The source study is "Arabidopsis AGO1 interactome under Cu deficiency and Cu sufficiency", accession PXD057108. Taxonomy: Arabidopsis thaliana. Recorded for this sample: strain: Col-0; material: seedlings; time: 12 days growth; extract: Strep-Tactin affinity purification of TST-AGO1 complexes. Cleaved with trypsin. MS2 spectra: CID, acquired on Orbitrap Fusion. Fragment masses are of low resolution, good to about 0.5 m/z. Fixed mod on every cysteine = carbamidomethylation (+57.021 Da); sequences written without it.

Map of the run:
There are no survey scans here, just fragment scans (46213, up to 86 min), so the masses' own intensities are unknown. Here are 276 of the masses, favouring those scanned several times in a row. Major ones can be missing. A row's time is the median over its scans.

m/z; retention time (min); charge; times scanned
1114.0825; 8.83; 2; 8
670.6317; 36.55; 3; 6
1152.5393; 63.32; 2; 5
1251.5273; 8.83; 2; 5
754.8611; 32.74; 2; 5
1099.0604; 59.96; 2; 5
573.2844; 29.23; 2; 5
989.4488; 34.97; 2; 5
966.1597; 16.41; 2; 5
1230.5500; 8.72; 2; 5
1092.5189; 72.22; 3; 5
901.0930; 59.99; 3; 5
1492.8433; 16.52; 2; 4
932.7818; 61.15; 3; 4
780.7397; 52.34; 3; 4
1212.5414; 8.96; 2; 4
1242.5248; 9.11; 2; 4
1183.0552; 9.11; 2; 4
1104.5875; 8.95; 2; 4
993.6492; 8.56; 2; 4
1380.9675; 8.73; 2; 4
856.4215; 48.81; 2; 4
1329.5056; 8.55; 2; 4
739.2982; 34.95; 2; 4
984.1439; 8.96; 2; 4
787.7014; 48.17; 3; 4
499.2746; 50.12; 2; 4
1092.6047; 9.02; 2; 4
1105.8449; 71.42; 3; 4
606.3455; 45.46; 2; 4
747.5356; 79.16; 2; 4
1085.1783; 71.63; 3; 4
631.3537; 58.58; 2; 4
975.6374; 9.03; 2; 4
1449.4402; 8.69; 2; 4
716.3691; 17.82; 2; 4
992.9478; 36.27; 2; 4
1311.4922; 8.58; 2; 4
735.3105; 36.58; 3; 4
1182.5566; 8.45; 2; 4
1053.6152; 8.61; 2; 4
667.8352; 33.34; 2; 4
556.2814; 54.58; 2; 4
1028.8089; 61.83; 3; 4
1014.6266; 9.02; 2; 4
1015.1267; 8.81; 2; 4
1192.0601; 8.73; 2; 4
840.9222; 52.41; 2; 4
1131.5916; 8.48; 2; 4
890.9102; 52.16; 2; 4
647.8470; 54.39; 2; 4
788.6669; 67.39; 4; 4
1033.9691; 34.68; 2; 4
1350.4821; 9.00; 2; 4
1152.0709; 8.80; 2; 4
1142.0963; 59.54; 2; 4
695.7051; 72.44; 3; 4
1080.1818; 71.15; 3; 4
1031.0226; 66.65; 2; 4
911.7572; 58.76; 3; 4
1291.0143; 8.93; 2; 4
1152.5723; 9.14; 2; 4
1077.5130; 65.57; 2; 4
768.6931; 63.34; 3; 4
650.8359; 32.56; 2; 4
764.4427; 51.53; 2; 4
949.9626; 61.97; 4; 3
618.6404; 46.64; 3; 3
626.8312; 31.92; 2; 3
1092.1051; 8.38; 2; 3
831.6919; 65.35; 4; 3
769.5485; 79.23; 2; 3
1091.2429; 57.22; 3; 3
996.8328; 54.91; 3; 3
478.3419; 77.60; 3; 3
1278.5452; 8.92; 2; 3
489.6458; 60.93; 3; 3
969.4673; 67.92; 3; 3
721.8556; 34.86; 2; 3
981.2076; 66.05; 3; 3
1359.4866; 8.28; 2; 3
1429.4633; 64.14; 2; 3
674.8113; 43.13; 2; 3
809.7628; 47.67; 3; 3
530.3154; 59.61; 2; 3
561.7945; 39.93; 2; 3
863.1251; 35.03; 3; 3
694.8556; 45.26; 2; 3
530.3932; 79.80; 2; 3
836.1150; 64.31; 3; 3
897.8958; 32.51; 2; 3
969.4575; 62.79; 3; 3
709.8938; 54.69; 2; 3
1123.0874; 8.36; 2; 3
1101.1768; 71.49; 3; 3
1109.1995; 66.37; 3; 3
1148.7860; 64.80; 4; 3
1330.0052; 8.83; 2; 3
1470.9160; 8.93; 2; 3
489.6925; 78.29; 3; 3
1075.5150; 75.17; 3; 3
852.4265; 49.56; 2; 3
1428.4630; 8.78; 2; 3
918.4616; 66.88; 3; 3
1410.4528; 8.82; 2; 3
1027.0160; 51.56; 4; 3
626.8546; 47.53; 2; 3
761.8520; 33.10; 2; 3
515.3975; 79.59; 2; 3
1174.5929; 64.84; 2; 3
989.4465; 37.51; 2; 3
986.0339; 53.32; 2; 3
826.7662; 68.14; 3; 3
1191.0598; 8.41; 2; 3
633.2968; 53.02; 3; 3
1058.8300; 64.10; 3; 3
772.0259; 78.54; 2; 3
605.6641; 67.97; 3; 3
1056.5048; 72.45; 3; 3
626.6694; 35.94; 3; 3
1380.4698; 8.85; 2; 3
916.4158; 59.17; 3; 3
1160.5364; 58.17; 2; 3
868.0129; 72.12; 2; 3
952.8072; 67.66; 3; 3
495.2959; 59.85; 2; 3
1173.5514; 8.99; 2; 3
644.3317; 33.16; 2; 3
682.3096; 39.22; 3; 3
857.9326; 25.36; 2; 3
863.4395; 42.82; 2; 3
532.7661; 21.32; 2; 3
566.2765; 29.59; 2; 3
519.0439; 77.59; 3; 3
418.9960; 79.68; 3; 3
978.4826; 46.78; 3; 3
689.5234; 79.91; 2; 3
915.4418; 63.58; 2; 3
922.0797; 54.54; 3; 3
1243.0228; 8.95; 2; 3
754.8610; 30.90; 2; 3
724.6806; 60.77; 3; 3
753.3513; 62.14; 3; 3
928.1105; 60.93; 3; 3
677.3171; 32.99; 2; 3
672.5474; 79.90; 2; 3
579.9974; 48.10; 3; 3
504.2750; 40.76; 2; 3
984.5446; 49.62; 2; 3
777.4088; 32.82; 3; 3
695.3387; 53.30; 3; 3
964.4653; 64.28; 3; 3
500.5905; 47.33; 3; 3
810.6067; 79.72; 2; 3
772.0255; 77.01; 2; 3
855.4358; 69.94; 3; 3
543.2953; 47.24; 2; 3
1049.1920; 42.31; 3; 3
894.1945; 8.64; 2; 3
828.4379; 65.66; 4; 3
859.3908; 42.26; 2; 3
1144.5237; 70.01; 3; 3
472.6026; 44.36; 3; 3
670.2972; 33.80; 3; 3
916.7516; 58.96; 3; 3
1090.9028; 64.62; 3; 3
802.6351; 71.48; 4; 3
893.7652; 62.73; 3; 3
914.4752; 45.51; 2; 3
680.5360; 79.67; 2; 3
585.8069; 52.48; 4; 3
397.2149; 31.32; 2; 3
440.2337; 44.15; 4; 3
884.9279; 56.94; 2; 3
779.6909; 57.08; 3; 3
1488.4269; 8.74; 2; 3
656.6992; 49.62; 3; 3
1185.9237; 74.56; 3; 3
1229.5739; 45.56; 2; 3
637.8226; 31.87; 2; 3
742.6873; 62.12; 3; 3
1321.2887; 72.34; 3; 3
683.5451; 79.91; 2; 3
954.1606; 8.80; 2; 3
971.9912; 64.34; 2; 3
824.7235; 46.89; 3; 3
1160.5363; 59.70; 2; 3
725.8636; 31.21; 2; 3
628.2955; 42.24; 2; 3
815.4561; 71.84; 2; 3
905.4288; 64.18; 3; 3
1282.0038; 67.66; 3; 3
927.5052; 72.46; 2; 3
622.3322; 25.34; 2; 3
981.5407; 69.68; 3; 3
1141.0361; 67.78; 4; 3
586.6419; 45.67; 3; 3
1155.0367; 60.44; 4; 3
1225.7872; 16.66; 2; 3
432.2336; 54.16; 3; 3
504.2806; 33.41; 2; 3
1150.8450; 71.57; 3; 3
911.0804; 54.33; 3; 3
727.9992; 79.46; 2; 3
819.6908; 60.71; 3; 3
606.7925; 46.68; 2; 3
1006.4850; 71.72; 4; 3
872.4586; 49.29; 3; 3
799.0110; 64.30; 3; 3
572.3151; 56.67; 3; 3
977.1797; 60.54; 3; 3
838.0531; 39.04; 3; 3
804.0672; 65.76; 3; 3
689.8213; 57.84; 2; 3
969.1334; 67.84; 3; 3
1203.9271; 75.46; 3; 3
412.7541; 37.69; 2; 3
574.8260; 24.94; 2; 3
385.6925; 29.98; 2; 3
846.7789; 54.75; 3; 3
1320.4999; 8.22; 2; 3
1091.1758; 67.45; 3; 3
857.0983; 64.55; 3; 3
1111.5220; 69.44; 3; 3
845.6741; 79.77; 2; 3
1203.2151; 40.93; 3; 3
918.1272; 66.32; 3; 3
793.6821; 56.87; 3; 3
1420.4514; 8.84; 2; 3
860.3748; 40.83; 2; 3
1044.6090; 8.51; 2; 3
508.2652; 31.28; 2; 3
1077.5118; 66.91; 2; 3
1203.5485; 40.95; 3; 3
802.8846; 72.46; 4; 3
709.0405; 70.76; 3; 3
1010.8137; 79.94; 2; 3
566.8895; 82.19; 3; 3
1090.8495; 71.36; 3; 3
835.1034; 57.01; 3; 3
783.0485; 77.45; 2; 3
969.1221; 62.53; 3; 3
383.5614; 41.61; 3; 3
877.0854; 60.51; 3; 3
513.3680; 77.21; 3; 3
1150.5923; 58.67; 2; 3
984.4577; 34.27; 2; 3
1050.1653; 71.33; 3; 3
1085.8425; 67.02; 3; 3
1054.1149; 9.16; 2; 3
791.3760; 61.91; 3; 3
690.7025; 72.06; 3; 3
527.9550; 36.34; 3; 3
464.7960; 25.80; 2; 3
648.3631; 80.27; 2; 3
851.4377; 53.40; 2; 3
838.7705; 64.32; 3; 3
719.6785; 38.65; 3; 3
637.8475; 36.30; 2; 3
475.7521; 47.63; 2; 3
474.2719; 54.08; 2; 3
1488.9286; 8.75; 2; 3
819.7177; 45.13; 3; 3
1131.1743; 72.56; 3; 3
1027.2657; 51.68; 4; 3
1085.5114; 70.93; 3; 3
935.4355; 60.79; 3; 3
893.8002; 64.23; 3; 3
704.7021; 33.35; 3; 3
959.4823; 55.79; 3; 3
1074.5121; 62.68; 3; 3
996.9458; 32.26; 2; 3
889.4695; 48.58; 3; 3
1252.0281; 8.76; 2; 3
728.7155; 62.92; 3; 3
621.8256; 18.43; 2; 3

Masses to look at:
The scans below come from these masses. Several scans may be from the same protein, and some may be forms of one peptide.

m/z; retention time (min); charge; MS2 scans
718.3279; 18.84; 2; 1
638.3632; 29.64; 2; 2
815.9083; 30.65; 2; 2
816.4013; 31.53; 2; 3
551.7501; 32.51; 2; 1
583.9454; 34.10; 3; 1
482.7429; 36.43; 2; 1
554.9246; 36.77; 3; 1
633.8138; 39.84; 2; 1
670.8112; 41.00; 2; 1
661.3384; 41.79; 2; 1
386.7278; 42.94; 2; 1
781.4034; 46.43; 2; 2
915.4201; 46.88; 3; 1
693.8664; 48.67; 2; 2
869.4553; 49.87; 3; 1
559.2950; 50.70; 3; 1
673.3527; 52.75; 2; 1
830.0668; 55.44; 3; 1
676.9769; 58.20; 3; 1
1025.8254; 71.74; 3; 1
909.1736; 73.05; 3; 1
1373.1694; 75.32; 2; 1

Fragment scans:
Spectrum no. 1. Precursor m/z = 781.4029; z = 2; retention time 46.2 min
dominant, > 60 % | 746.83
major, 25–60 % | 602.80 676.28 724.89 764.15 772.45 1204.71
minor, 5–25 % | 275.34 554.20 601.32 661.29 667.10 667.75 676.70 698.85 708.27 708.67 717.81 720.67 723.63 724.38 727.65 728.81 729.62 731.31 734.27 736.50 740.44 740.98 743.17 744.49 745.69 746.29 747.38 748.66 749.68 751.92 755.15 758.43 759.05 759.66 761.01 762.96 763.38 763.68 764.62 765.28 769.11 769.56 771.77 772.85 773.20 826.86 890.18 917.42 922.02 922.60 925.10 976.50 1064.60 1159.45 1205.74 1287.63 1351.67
Ranked matches: {"IPFPMEVTDEKGAK": "99%"}
Protein: Glutamyl-tRNA reductase-binding protein, chloroplastic (GLUTRBP, Q9LU39)
Assignments: 602.80: y11^2; 1204.71: y11; 724.89: y13^2; 676.28: y12^2; 772.45: precursor-18^2; 976.50: y9; 748.66: y7; 1287.63: b11; 1351.67: y12; 731.31: y7-17; 1205.74: y11 M+1; 1159.45: b10; 275.34: y3

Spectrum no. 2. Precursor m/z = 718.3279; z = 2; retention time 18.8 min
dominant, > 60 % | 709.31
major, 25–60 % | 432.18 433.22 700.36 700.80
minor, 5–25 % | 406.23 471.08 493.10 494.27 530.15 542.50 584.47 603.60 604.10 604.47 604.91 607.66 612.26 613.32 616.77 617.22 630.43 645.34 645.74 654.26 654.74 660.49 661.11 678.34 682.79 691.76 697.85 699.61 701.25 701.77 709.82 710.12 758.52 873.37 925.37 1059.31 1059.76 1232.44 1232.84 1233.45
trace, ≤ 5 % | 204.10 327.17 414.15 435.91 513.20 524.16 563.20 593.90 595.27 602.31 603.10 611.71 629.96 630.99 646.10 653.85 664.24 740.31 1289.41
Ranked matches: {"GATFGEDKHSSDGK": "99%"}
Protein: Oligouridylate-binding protein 1A (UBP1A, Q9SYG4)
Assignments: 709.31: precursor-18^2; 630.43: y6; 654.26: y12^2; 604.10: y11^2; 758.52: y7; 925.37: b9-18; 1232.44: b12; 493.10: y5; 406.23: y4; 1059.76: y10; 616.77: b12^2; 873.37: y8; 660.49: b7-18; 613.32: y6-17; 612.26: y6-18; 678.34: b7; 563.20: b6; 740.31: y7-18; 204.10: y2

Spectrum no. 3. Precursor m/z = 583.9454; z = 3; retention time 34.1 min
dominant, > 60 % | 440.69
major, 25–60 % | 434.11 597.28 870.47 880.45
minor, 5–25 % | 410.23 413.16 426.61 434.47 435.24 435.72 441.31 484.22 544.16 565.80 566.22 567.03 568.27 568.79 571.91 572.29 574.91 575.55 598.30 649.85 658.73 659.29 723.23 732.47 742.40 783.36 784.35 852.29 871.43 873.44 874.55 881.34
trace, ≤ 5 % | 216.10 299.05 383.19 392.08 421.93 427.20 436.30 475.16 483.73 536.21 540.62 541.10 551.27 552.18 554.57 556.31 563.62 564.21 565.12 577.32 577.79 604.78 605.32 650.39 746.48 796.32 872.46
Ranked matches: {"ASKPTGPSGSPWYGSDR": "99%"}
Protein: a variant or close relative of Chlorophyll a-b binding protein 2, chloroplastic (LHCB1.1, P0CJ48)
Assignments: 440.69: y7^2; 880.45: y7; 870.47: b10; 434.11: y4; 597.28: y5; 435.72: b10^2; 732.47: y14^2; 783.36: y6; 649.85: b13-18^2; 568.27: b12-18^2; 881.34: y7 M+1; 484.22: y8^2 or b11^2; 658.73: b13^2; 871.43: b10 M+1; 784.35: y6 M+1; 598.30: y5 M+1; 604.78: y11^2; 556.31: y10^2; 577.32: b12^2

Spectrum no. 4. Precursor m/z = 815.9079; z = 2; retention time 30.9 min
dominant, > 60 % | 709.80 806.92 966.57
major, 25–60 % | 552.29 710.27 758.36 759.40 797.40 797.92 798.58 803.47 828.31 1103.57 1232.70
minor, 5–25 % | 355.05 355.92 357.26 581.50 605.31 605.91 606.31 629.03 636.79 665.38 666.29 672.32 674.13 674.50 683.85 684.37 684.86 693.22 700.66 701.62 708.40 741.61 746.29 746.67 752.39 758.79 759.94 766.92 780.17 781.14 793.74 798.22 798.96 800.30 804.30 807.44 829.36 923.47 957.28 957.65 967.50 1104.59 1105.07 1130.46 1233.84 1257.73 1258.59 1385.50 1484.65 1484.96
Ranked matches: {"IVGEEHYETAQQVK": "99%"}
Protein: ATP synthase subunit beta, chloroplastic (atpB, P19366)
Assignments: 709.80: y12^2; 806.92: precursor-18^2; 966.57: y8; 803.47: y7; 759.40: y13^2; 1232.70: y10; 1103.57: y9; 552.29: y9^2; 828.31: b7; 665.38: b6; 1257.73: b11; 674.50: y6; 1104.59: y9 M+1; 967.50: y8 M+1; 957.65: b8; 1233.84: y10 M+1; 804.30: y7 M+1; 829.36: b7 M+1; 1484.65: b13; 666.29: b6 M+1; 357.26: y3-17; 1258.59: b11 M+1; 1385.50: b12

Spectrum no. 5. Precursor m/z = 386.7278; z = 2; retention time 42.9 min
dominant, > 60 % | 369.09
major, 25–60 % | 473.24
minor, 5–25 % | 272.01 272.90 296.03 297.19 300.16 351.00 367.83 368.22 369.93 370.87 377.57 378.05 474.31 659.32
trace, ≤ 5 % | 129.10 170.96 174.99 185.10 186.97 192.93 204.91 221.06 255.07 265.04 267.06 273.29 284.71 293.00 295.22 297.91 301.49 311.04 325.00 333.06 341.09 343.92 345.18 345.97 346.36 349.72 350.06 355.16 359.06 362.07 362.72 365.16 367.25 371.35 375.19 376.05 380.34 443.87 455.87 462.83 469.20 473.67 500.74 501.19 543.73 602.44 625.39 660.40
Ranked matches: no reliable match

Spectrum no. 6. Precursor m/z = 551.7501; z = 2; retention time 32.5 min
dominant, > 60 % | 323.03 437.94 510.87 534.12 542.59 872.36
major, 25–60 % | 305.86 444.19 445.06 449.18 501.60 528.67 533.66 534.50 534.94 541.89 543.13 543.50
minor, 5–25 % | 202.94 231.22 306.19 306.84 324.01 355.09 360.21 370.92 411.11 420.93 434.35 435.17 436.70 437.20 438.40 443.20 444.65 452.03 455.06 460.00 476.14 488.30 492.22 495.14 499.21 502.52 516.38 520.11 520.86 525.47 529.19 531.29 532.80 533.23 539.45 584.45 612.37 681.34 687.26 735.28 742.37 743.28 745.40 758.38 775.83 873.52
Ranked matches: {"VMEMYSSQK": "99%"}
Protein: E3 ubiquitin-protein ligase UPL3 (UPL3, Q6WWW4)
Assignments: 542.59: precursor-18^2; 872.36: y7; 449.18: y4; 436.70: y7^2; 873.52: y7 M+1; 612.37: y5; 360.21: b3; 231.22: b2; 743.28: y6

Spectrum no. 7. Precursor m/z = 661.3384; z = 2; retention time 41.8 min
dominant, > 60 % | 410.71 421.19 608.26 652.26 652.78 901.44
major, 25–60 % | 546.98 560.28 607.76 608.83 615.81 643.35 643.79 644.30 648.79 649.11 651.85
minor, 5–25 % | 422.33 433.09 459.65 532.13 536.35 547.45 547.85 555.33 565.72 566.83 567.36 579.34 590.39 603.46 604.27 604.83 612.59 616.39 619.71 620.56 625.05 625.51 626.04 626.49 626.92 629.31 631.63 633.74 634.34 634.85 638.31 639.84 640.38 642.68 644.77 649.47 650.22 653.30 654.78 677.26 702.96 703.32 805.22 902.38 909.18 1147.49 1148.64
Ranked matches: {"LCLDRQDFVR": "98%"}
Protein: 26S proteasome non-ATPase regulatory subunit 12 homolog A (RPN5A, Q9FIB6)
Assignments: 652.78: precursor-18^2; 901.44: b7; 421.19: y3; 410.71: y6^2; 536.35: y4; 604.83: y9^2; 640.38: b5-18; 422.33: y3 M+1; 902.38: b7 M+1; 1147.49: b9

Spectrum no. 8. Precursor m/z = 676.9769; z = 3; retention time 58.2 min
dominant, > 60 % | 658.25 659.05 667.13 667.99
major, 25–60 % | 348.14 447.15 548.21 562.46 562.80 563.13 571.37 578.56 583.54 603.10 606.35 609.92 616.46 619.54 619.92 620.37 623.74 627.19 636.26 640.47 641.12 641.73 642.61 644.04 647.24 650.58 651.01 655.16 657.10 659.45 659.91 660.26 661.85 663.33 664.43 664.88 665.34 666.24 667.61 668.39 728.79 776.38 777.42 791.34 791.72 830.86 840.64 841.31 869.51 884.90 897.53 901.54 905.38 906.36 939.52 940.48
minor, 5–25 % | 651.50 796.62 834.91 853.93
Ranked matches: {"AYIEAAEDM[+15.9949]LEDDVVSNK via the M+1 peak": "65%", "AYIEASEDMLEDDVVSNK via the M+1 peak": "25%"}
The fragments do not clearly separate these candidates.
Assignments, taking the likeliest candidate: 841.31: y15^2 or b15^2; 348.14: y3 or b3; 791.72: b14^2; 641.12: y11^2; 897.53: y16^2; 447.15: y4; 776.38: y7; 562.46: b10^2; 583.54: y10^2; 905.38: y8; 548.21: b5

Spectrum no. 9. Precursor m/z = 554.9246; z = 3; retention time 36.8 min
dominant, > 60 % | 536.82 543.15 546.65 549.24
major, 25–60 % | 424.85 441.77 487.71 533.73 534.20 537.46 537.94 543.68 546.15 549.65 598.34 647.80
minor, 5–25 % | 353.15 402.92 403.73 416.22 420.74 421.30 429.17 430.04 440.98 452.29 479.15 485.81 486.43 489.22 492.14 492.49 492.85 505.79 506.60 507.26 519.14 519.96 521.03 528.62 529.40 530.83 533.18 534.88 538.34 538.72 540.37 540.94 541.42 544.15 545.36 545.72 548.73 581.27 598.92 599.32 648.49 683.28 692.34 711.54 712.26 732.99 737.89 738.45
Ranked matches: {"NQQDAQTAINEMNGK via the M+1 peak": "40%", "another sequence or form": "60%"}
Protein: Oligouridylate-binding protein 1A (UBP1A, Q9SYG4) (or a close relative), if the peptide is right
Assignments: 543.15: b10^2; 533.73: b10-18^2; 598.34: b11-18^2; 485.81: b9^2; 692.34: y6; 489.22: y9^2; 429.17: b8^2

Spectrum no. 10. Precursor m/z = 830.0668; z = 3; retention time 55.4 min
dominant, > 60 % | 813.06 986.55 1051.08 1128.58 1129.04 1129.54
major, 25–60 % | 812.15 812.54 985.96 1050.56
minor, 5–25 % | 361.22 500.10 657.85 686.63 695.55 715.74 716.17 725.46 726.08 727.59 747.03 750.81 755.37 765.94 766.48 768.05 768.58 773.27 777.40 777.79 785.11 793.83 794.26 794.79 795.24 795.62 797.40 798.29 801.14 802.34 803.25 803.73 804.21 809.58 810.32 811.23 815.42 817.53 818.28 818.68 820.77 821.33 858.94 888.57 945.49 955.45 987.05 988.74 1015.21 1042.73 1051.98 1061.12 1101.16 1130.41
Ranked matches: {"TMGVEPVIMSAGELESDRAGEPGR": "90%"}
Protein: Ribulose bisphosphate carboxylase/oxygenase activase, chloroplastic (At1g73110, A0A5S9WTY3)
Assignments: 1128.58: y22^2; 1050.56: y20^2; 985.96: y19^2; 765.94: y15^2

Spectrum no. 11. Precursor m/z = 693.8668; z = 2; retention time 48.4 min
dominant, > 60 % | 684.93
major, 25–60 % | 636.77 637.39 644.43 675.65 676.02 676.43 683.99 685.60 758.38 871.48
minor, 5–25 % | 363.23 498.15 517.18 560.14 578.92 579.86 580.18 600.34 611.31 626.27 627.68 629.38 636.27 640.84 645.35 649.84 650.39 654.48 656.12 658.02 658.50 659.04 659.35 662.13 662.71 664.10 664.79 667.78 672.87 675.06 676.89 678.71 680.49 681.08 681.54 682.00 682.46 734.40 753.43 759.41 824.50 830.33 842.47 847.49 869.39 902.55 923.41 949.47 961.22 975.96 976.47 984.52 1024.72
Ranked matches: {"EDGTLLNPAITSR": "90%"}
Protein: Signal recognition particle 19 kDa protein (SRP19, Q943Z6)
Assignments: 684.93: precursor-18^2; 644.43: y6; 758.38: y7; 871.48: y8; 611.31: b6-18; 498.15: b5-18; 629.38: b6; 759.41: y7 M+1; 363.23: y3; 645.35: y6 M+1; 984.52: y9

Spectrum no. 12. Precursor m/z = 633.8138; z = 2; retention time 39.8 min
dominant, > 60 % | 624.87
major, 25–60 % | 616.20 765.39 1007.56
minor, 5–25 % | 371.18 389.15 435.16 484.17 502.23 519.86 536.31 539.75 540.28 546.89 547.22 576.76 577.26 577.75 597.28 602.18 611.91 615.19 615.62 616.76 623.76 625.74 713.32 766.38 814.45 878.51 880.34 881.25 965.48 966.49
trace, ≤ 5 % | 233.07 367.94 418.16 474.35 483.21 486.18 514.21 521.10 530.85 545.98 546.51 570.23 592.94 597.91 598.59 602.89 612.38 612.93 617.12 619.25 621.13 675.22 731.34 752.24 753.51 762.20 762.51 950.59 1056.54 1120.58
Ranked matches: {"GMLSIQTTCQK": "99%"}
Protein: Chaperone protein dnaJ GFA2, mitochondrial (GFA2, Q8GWW8)
Assignments: 624.87: precursor-18^2; 765.39: y6; 484.17: b5-18; 539.75: y9^2; 965.48: y8; 536.31: y4; 435.16: y3; 814.45: b8-18; 371.18: b4-18; 878.51: y7; 766.38: y6 M+1; 966.49: y8 M+1; 502.23: b5; 713.32: b7-18; 389.15: b4; 612.38: b6-18; 731.34: b7; 619.25: y5-18; 1120.58: b10; 418.16: y3-17; 483.21: y8^2

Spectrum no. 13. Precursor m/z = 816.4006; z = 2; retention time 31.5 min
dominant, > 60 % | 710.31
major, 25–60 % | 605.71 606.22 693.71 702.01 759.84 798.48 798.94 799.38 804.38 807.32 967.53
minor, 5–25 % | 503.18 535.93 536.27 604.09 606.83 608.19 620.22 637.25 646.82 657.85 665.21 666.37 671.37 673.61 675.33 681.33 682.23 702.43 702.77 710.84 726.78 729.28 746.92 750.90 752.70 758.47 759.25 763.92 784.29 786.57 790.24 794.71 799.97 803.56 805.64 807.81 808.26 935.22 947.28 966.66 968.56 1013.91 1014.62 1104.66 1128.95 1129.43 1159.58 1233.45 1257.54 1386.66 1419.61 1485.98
Relative to scan 4, this peptide measures about 0.99 Da heavier. Shared peaks include that scan's b6, b11 and y13^2.
Ranked matches: {"IVGEEHYETAQQ[+0.9840]VK": "85%", "IVGEEHYETAQ[+0.9840]QVK": "15%"}
The doubt is over which residue is modified.
Protein: ATP synthase subunit beta, chloroplastic (atpB, P19366)
Assignments, taking the likeliest candidate: 710.31: y12^2; 807.32: precursor-18^2; 759.84: y13^2; 804.38: y7; 967.53: y8; 1104.66: y9; 665.21: b6; 1386.66: b12; 675.33: y6; 1257.54: b11; 1129.43: b10; 637.25: a6; 1419.61: y12; 503.18: y4; 968.56: y8 M+1; 1233.45: y10; 666.37: b6 M+1

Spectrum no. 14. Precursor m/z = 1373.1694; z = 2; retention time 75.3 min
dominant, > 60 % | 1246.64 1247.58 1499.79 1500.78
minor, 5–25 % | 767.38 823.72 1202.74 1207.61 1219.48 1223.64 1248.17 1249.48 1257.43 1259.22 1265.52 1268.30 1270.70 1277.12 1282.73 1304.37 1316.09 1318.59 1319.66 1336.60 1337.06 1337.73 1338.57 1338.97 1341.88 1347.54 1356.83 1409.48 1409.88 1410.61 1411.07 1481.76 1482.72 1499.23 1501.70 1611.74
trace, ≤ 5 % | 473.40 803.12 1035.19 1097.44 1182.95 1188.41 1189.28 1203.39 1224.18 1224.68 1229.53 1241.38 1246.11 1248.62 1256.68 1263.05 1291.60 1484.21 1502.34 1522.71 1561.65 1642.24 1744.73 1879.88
Ranked matches: {"VAGNGPLGEAEDLLYPGGSFDPLGLATD": "60%", "another sequence or form": "40%"}
Protein: Chlorophyll a-b binding protein 2, chloroplastic (LHCB1.1, P0CJ48) (or a close relative), if the peptide is right
Assignments: 1246.64: y13; 1499.79: b15; 1247.58: y13 M+1; 1500.78: b15 M+1; 1409.88: y14; 1336.60: b14; 1481.76: b15-18; 1318.59: b14-18; 1223.64: b13; 767.38: a9; 1522.71: y15; 1879.88: y18

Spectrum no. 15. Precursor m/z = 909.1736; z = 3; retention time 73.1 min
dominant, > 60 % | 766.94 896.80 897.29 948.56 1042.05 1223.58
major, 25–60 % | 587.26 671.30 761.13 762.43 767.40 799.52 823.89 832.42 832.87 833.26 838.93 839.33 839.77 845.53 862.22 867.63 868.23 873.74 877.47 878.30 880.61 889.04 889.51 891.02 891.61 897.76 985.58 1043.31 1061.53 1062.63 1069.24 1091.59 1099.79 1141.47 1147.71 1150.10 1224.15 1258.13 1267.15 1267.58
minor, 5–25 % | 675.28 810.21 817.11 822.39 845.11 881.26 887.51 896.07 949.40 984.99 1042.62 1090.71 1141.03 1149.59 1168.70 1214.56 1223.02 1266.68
Ranked matches: {"LTAFELVHEKIPATLIADSAAAALMK via the M+1 peak": "90%"}
Protein: Methylthioribose-1-phosphate isomerase (At2g05830, Q9ZUG4)
Assignments: 948.56: y10; 832.42: b15^2; 1061.53: y11; 1224.15: b24^2; 877.47: y9; 889.04: b16^2; 762.43: y8; 1062.63: y11 M+1; 878.30: y9 M+1; 1168.70: b10; 949.40: y10 M+1; 675.28: y7 or b6

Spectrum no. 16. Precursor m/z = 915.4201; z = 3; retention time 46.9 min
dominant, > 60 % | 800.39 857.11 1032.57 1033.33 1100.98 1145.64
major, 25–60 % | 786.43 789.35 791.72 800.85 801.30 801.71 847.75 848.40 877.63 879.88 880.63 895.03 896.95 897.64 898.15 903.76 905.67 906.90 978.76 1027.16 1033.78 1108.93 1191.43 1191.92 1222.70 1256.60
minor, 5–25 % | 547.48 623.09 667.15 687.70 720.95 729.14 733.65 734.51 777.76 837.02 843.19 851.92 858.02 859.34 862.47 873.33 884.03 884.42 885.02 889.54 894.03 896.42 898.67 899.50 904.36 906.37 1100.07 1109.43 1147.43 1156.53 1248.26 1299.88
Ranked matches: {"EGNDLYMEM[+15.9949]KESGVINEQNLAESK": "40%", "EGNDLYMEM[+15.9949]KESGVINEQNIAESK": "40%", "EGNDLYM[+15.9949]EMKESGVINEQNLAESK": "10%"}
Protein: ATP synthase subunit beta, chloroplastic (atpB, P19366)
Assignments, taking the likeliest candidate: 800.39: b14^2; 1032.57: y9; 1145.64: y10; 857.11: b15^2; 1191.92: b21^2; 1027.16: y18^2; 896.95: y16^2; 978.76: b17^2; 1108.93: y19^2; 1222.70: y21^2; 789.35: y7; 547.48: y5; 623.09: y11^2

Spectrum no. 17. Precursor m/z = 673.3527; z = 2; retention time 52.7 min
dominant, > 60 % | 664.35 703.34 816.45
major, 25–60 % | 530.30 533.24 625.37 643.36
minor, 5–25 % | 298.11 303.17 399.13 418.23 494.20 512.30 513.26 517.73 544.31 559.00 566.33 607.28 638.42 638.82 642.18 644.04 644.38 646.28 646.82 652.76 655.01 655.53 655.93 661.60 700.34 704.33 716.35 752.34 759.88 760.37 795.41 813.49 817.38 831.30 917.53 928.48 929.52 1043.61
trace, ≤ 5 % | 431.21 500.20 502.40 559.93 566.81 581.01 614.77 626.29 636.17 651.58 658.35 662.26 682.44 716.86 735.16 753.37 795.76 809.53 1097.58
Ranked matches: {"VDTTILGLDDQR": "99%"}
Protein: Glucose-1-phosphate adenylyltransferase small subunit, chloroplastic (APS1, P55228)
Assignments: 703.34: y6; 816.45: y7; 664.35: precursor-18^2; 533.24: y4; 643.36: b6; 625.37: b6-18; 530.30: b5; 646.28: y5; 512.30: b5-18; 704.33: y6 M+1; 817.38: y7 M+1; 813.49: b8; 303.17: y2; 929.52: y8; 418.23: y3; 566.33: y10^2; 795.41: b8-18; 928.48: b9; 513.26: b5-18 M+1; 700.34: b7; 298.11: b3-18; 399.13: b4-18; 1043.61: b10; 502.40: a5; 626.29: b6-18 M+1; 682.44: b7-18

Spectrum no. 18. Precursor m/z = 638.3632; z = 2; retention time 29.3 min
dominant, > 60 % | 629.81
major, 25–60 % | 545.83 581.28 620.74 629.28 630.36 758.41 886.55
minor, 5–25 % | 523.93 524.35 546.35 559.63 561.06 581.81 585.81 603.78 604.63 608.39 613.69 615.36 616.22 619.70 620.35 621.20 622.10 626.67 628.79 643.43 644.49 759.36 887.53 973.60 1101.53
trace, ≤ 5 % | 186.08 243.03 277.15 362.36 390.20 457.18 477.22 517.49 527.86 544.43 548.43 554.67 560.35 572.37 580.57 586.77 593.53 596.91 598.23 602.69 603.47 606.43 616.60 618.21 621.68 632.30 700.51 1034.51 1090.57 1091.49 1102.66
Ranked matches: {"NAGFKDVQLKR": "99%"}
Protein: 2-methyl-6-phytyl-1,4-hydroquinone methyltransferase, chloroplastic (VTE3, Q9LY74)
Assignments: 629.81: precursor-18^2; 545.83: y9^2; 581.28: y10^2; 758.41: y6; 886.55: y7; 643.43: y5; 1101.53: b10; 616.22: b6-17; 887.53: y7 M+1; 615.36: b6-18; 973.60: b9; 644.49: y5 M+1; 759.36: y6 M+1; 390.20: b4; 544.43: y4; 186.08: b2; 1090.57: y9; 1102.66: b10 M+1; 243.03: b3

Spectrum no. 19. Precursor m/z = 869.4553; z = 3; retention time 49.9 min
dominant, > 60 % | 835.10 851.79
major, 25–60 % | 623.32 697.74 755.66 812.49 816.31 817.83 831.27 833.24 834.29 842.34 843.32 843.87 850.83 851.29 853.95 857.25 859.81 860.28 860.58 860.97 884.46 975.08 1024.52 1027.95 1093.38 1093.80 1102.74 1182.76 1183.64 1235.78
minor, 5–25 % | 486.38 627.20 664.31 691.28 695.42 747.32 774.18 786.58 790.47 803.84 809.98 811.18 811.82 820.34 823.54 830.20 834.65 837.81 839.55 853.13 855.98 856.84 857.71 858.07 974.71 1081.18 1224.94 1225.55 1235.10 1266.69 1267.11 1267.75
Ranked matches: {"HGLIMGCSVTGVKPASGDSPLQLGPK": "55%", "another sequence or form": "45%"}
Protein: 2-methyl-6-phytyl-1,4-hydroquinone methyltransferase, chloroplastic (VTE3, Q9LY74), if the peptide is right
Assignments: 1027.95: y21^2; 1093.80: y22^2; 697.74: y14^2; 884.46: b18^2; 747.32: y15^2; 1266.69: y13; 1235.10: y25^2; 839.55: y8

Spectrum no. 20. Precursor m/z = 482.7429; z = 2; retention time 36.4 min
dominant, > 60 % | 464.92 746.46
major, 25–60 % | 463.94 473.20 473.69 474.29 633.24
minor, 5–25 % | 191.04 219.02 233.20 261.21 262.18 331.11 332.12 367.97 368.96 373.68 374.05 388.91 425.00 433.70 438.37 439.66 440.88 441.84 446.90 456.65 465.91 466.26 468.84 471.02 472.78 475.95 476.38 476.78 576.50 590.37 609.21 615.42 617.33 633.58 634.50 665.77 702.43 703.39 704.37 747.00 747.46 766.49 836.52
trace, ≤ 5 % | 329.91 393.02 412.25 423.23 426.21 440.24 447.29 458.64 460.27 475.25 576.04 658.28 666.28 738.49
Ranked matches: {"SMIGGSLGDK": "55%", "another sequence or form": "45%"}
Protein: 26S proteasome non-ATPase regulatory subunit 12 homolog A (RPN5A, Q9FIB6), if the peptide is right
Assignments: 746.46: y8; 473.69: precursor-18^2; 633.24: y7; 219.02: b2; 703.39: b8; 191.04: a2; 332.12: b3; 373.68: y8^2; 704.37: b8 M+1

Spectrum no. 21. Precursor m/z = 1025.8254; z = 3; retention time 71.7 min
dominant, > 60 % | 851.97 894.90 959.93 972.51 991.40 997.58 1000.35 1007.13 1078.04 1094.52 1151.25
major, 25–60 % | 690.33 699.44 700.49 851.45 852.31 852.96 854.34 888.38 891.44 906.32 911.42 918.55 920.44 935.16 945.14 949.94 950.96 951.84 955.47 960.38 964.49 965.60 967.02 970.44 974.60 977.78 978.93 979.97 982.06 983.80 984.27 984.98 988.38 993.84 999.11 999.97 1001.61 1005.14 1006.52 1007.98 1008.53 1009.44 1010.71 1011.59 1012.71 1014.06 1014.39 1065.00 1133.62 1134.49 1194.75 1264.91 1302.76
Ranked matches: no confident match

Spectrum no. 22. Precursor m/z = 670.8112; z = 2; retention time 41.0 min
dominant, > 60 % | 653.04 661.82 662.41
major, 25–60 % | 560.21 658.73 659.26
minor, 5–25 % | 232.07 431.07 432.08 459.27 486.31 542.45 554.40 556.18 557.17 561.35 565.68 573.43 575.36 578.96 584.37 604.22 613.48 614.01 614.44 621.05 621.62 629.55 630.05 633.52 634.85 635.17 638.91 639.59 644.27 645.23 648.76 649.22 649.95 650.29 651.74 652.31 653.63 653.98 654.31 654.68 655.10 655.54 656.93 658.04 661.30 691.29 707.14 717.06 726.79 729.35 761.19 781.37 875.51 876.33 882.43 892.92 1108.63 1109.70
Ranked matches: {"CASM[+15.9949]AIMTLNGR": "99%"}
Protein: Oligouridylate-binding protein 1A (UBP1A, Q9SYG4)
Assignments: 661.82: precursor-18^2; 560.21: y5; 691.29: y6; 875.51: y8; 781.37: b7; 1109.70: y10; 459.27: y4; 882.43: b8; 561.35: y5 M+1; 876.33: y8 M+1

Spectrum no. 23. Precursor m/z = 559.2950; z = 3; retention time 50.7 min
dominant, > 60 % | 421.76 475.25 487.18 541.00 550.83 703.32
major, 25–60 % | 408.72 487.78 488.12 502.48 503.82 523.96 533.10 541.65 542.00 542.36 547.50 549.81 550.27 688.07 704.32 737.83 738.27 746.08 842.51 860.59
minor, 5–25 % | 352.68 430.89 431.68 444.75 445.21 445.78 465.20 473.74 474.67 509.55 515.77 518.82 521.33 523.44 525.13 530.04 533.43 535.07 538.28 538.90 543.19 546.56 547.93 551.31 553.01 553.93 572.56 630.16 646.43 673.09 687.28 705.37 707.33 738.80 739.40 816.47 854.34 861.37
Against scan 17, the neutral mass is about 330.17 Da heavier. The peaks in common include scan 17's y4, y6 and y7. Moved by the same mass: scan 17's b5 to 860.59 (b8 here).
Ranked matches: {"AMKVDTTILGLDDQR": "99%"}
Protein: Glucose-1-phosphate adenylyltransferase small subunit, chloroplastic (APS1, P55228)
Assignments: 487.18: b9^2; 703.32: y6; 704.32: y6 M+1; 737.83: y13^2; 408.72: y7^2; 860.59: b8; 533.10: y4; 816.47: y7; 646.43: y5 or b6; 515.77: y9^2 or b10^2; 430.89: b8^2; 572.56: b11^2; 465.20: y8^2; 687.28: b13^2; 630.16: b12^2

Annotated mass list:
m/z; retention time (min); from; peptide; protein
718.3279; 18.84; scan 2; GATFGEDKHSSDGK; UBP1A
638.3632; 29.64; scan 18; NAGFKDVQLKR; VTE3
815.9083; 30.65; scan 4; IVGEEHYETAQQVK; atpB
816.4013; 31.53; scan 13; IVGEEHYETAQQ[+0.9840]VK (site uncertain); atpB
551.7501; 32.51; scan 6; VMEMYSSQK; UPL3
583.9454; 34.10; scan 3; ASKPTGPSGSPWYGSDR; a variant or close relative of LHCB1.1
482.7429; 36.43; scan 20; SMIGGSLGDK (uncertain); RPN5A, if the peptide is right
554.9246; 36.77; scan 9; NQQDAQTAINEMNGK via the M+1 peak (only a guess); UBP1A (or a close relative), if the peptide is right
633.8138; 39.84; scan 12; GMLSIQTTCQK; GFA2
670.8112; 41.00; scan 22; CASM[+15.9949]AIMTLNGR; UBP1A
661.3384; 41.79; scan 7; LCLDRQDFVR; RPN5A
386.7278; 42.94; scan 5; unassigned; -
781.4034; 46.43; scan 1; IPFPMEVTDEKGAK; GLUTRBP
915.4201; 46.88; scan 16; EGNDLYMEM[+15.9949]KESGVINEQNLAESK (site uncertain); atpB
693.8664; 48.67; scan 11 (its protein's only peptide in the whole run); EDGTLLNPAITSR; SRP19 (rests on one peptide)
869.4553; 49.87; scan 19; HGLIMGCSVTGVKPASGDSPLQLGPK (uncertain); VTE3, if the peptide is right
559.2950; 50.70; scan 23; AMKVDTTILGLDDQR; APS1
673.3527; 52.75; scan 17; VDTTILGLDDQR; APS1
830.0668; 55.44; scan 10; TMGVEPVIMSAGELESDRAGEPGR; Ribulose bisphosphate carboxylase/oxygenase activase, chloroplastic (A0A5S9WTY3)
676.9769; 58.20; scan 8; AYIEAAEDM[+15.9949]LEDDVVSNK via the M+1 peak (uncertain); -
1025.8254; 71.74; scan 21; unassigned; -
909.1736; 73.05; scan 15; LTAFELVHEKIPATLIADSAAAALMK via the M+1 peak; At2g05830
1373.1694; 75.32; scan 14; VAGNGPLGEAEDLLYPGGSFDPLGLATD (uncertain); LHCB1.1 (or a close relative), if the peptide is right

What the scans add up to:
- Scans 2 and 22: 2 peptides of Oligouridylate-binding protein 1A (UBP1A, Q9SYG4). These scans cover residues 112-123 and 227-240 of its 426 residues. Scan 9 may belong here too.
- Scans 4, 13 and 16: 2 peptides of ATP synthase subunit beta, chloroplastic (atpB, P19366). These scans cover residues 208-231 and 379-392 of its 498 residues.
- Scans 17 and 23: 2 peptides of Glucose-1-phosphate adenylyltransferase small subunit, chloroplastic (APS1, P55228). These scans cover residues 275-289 of its 520 residues.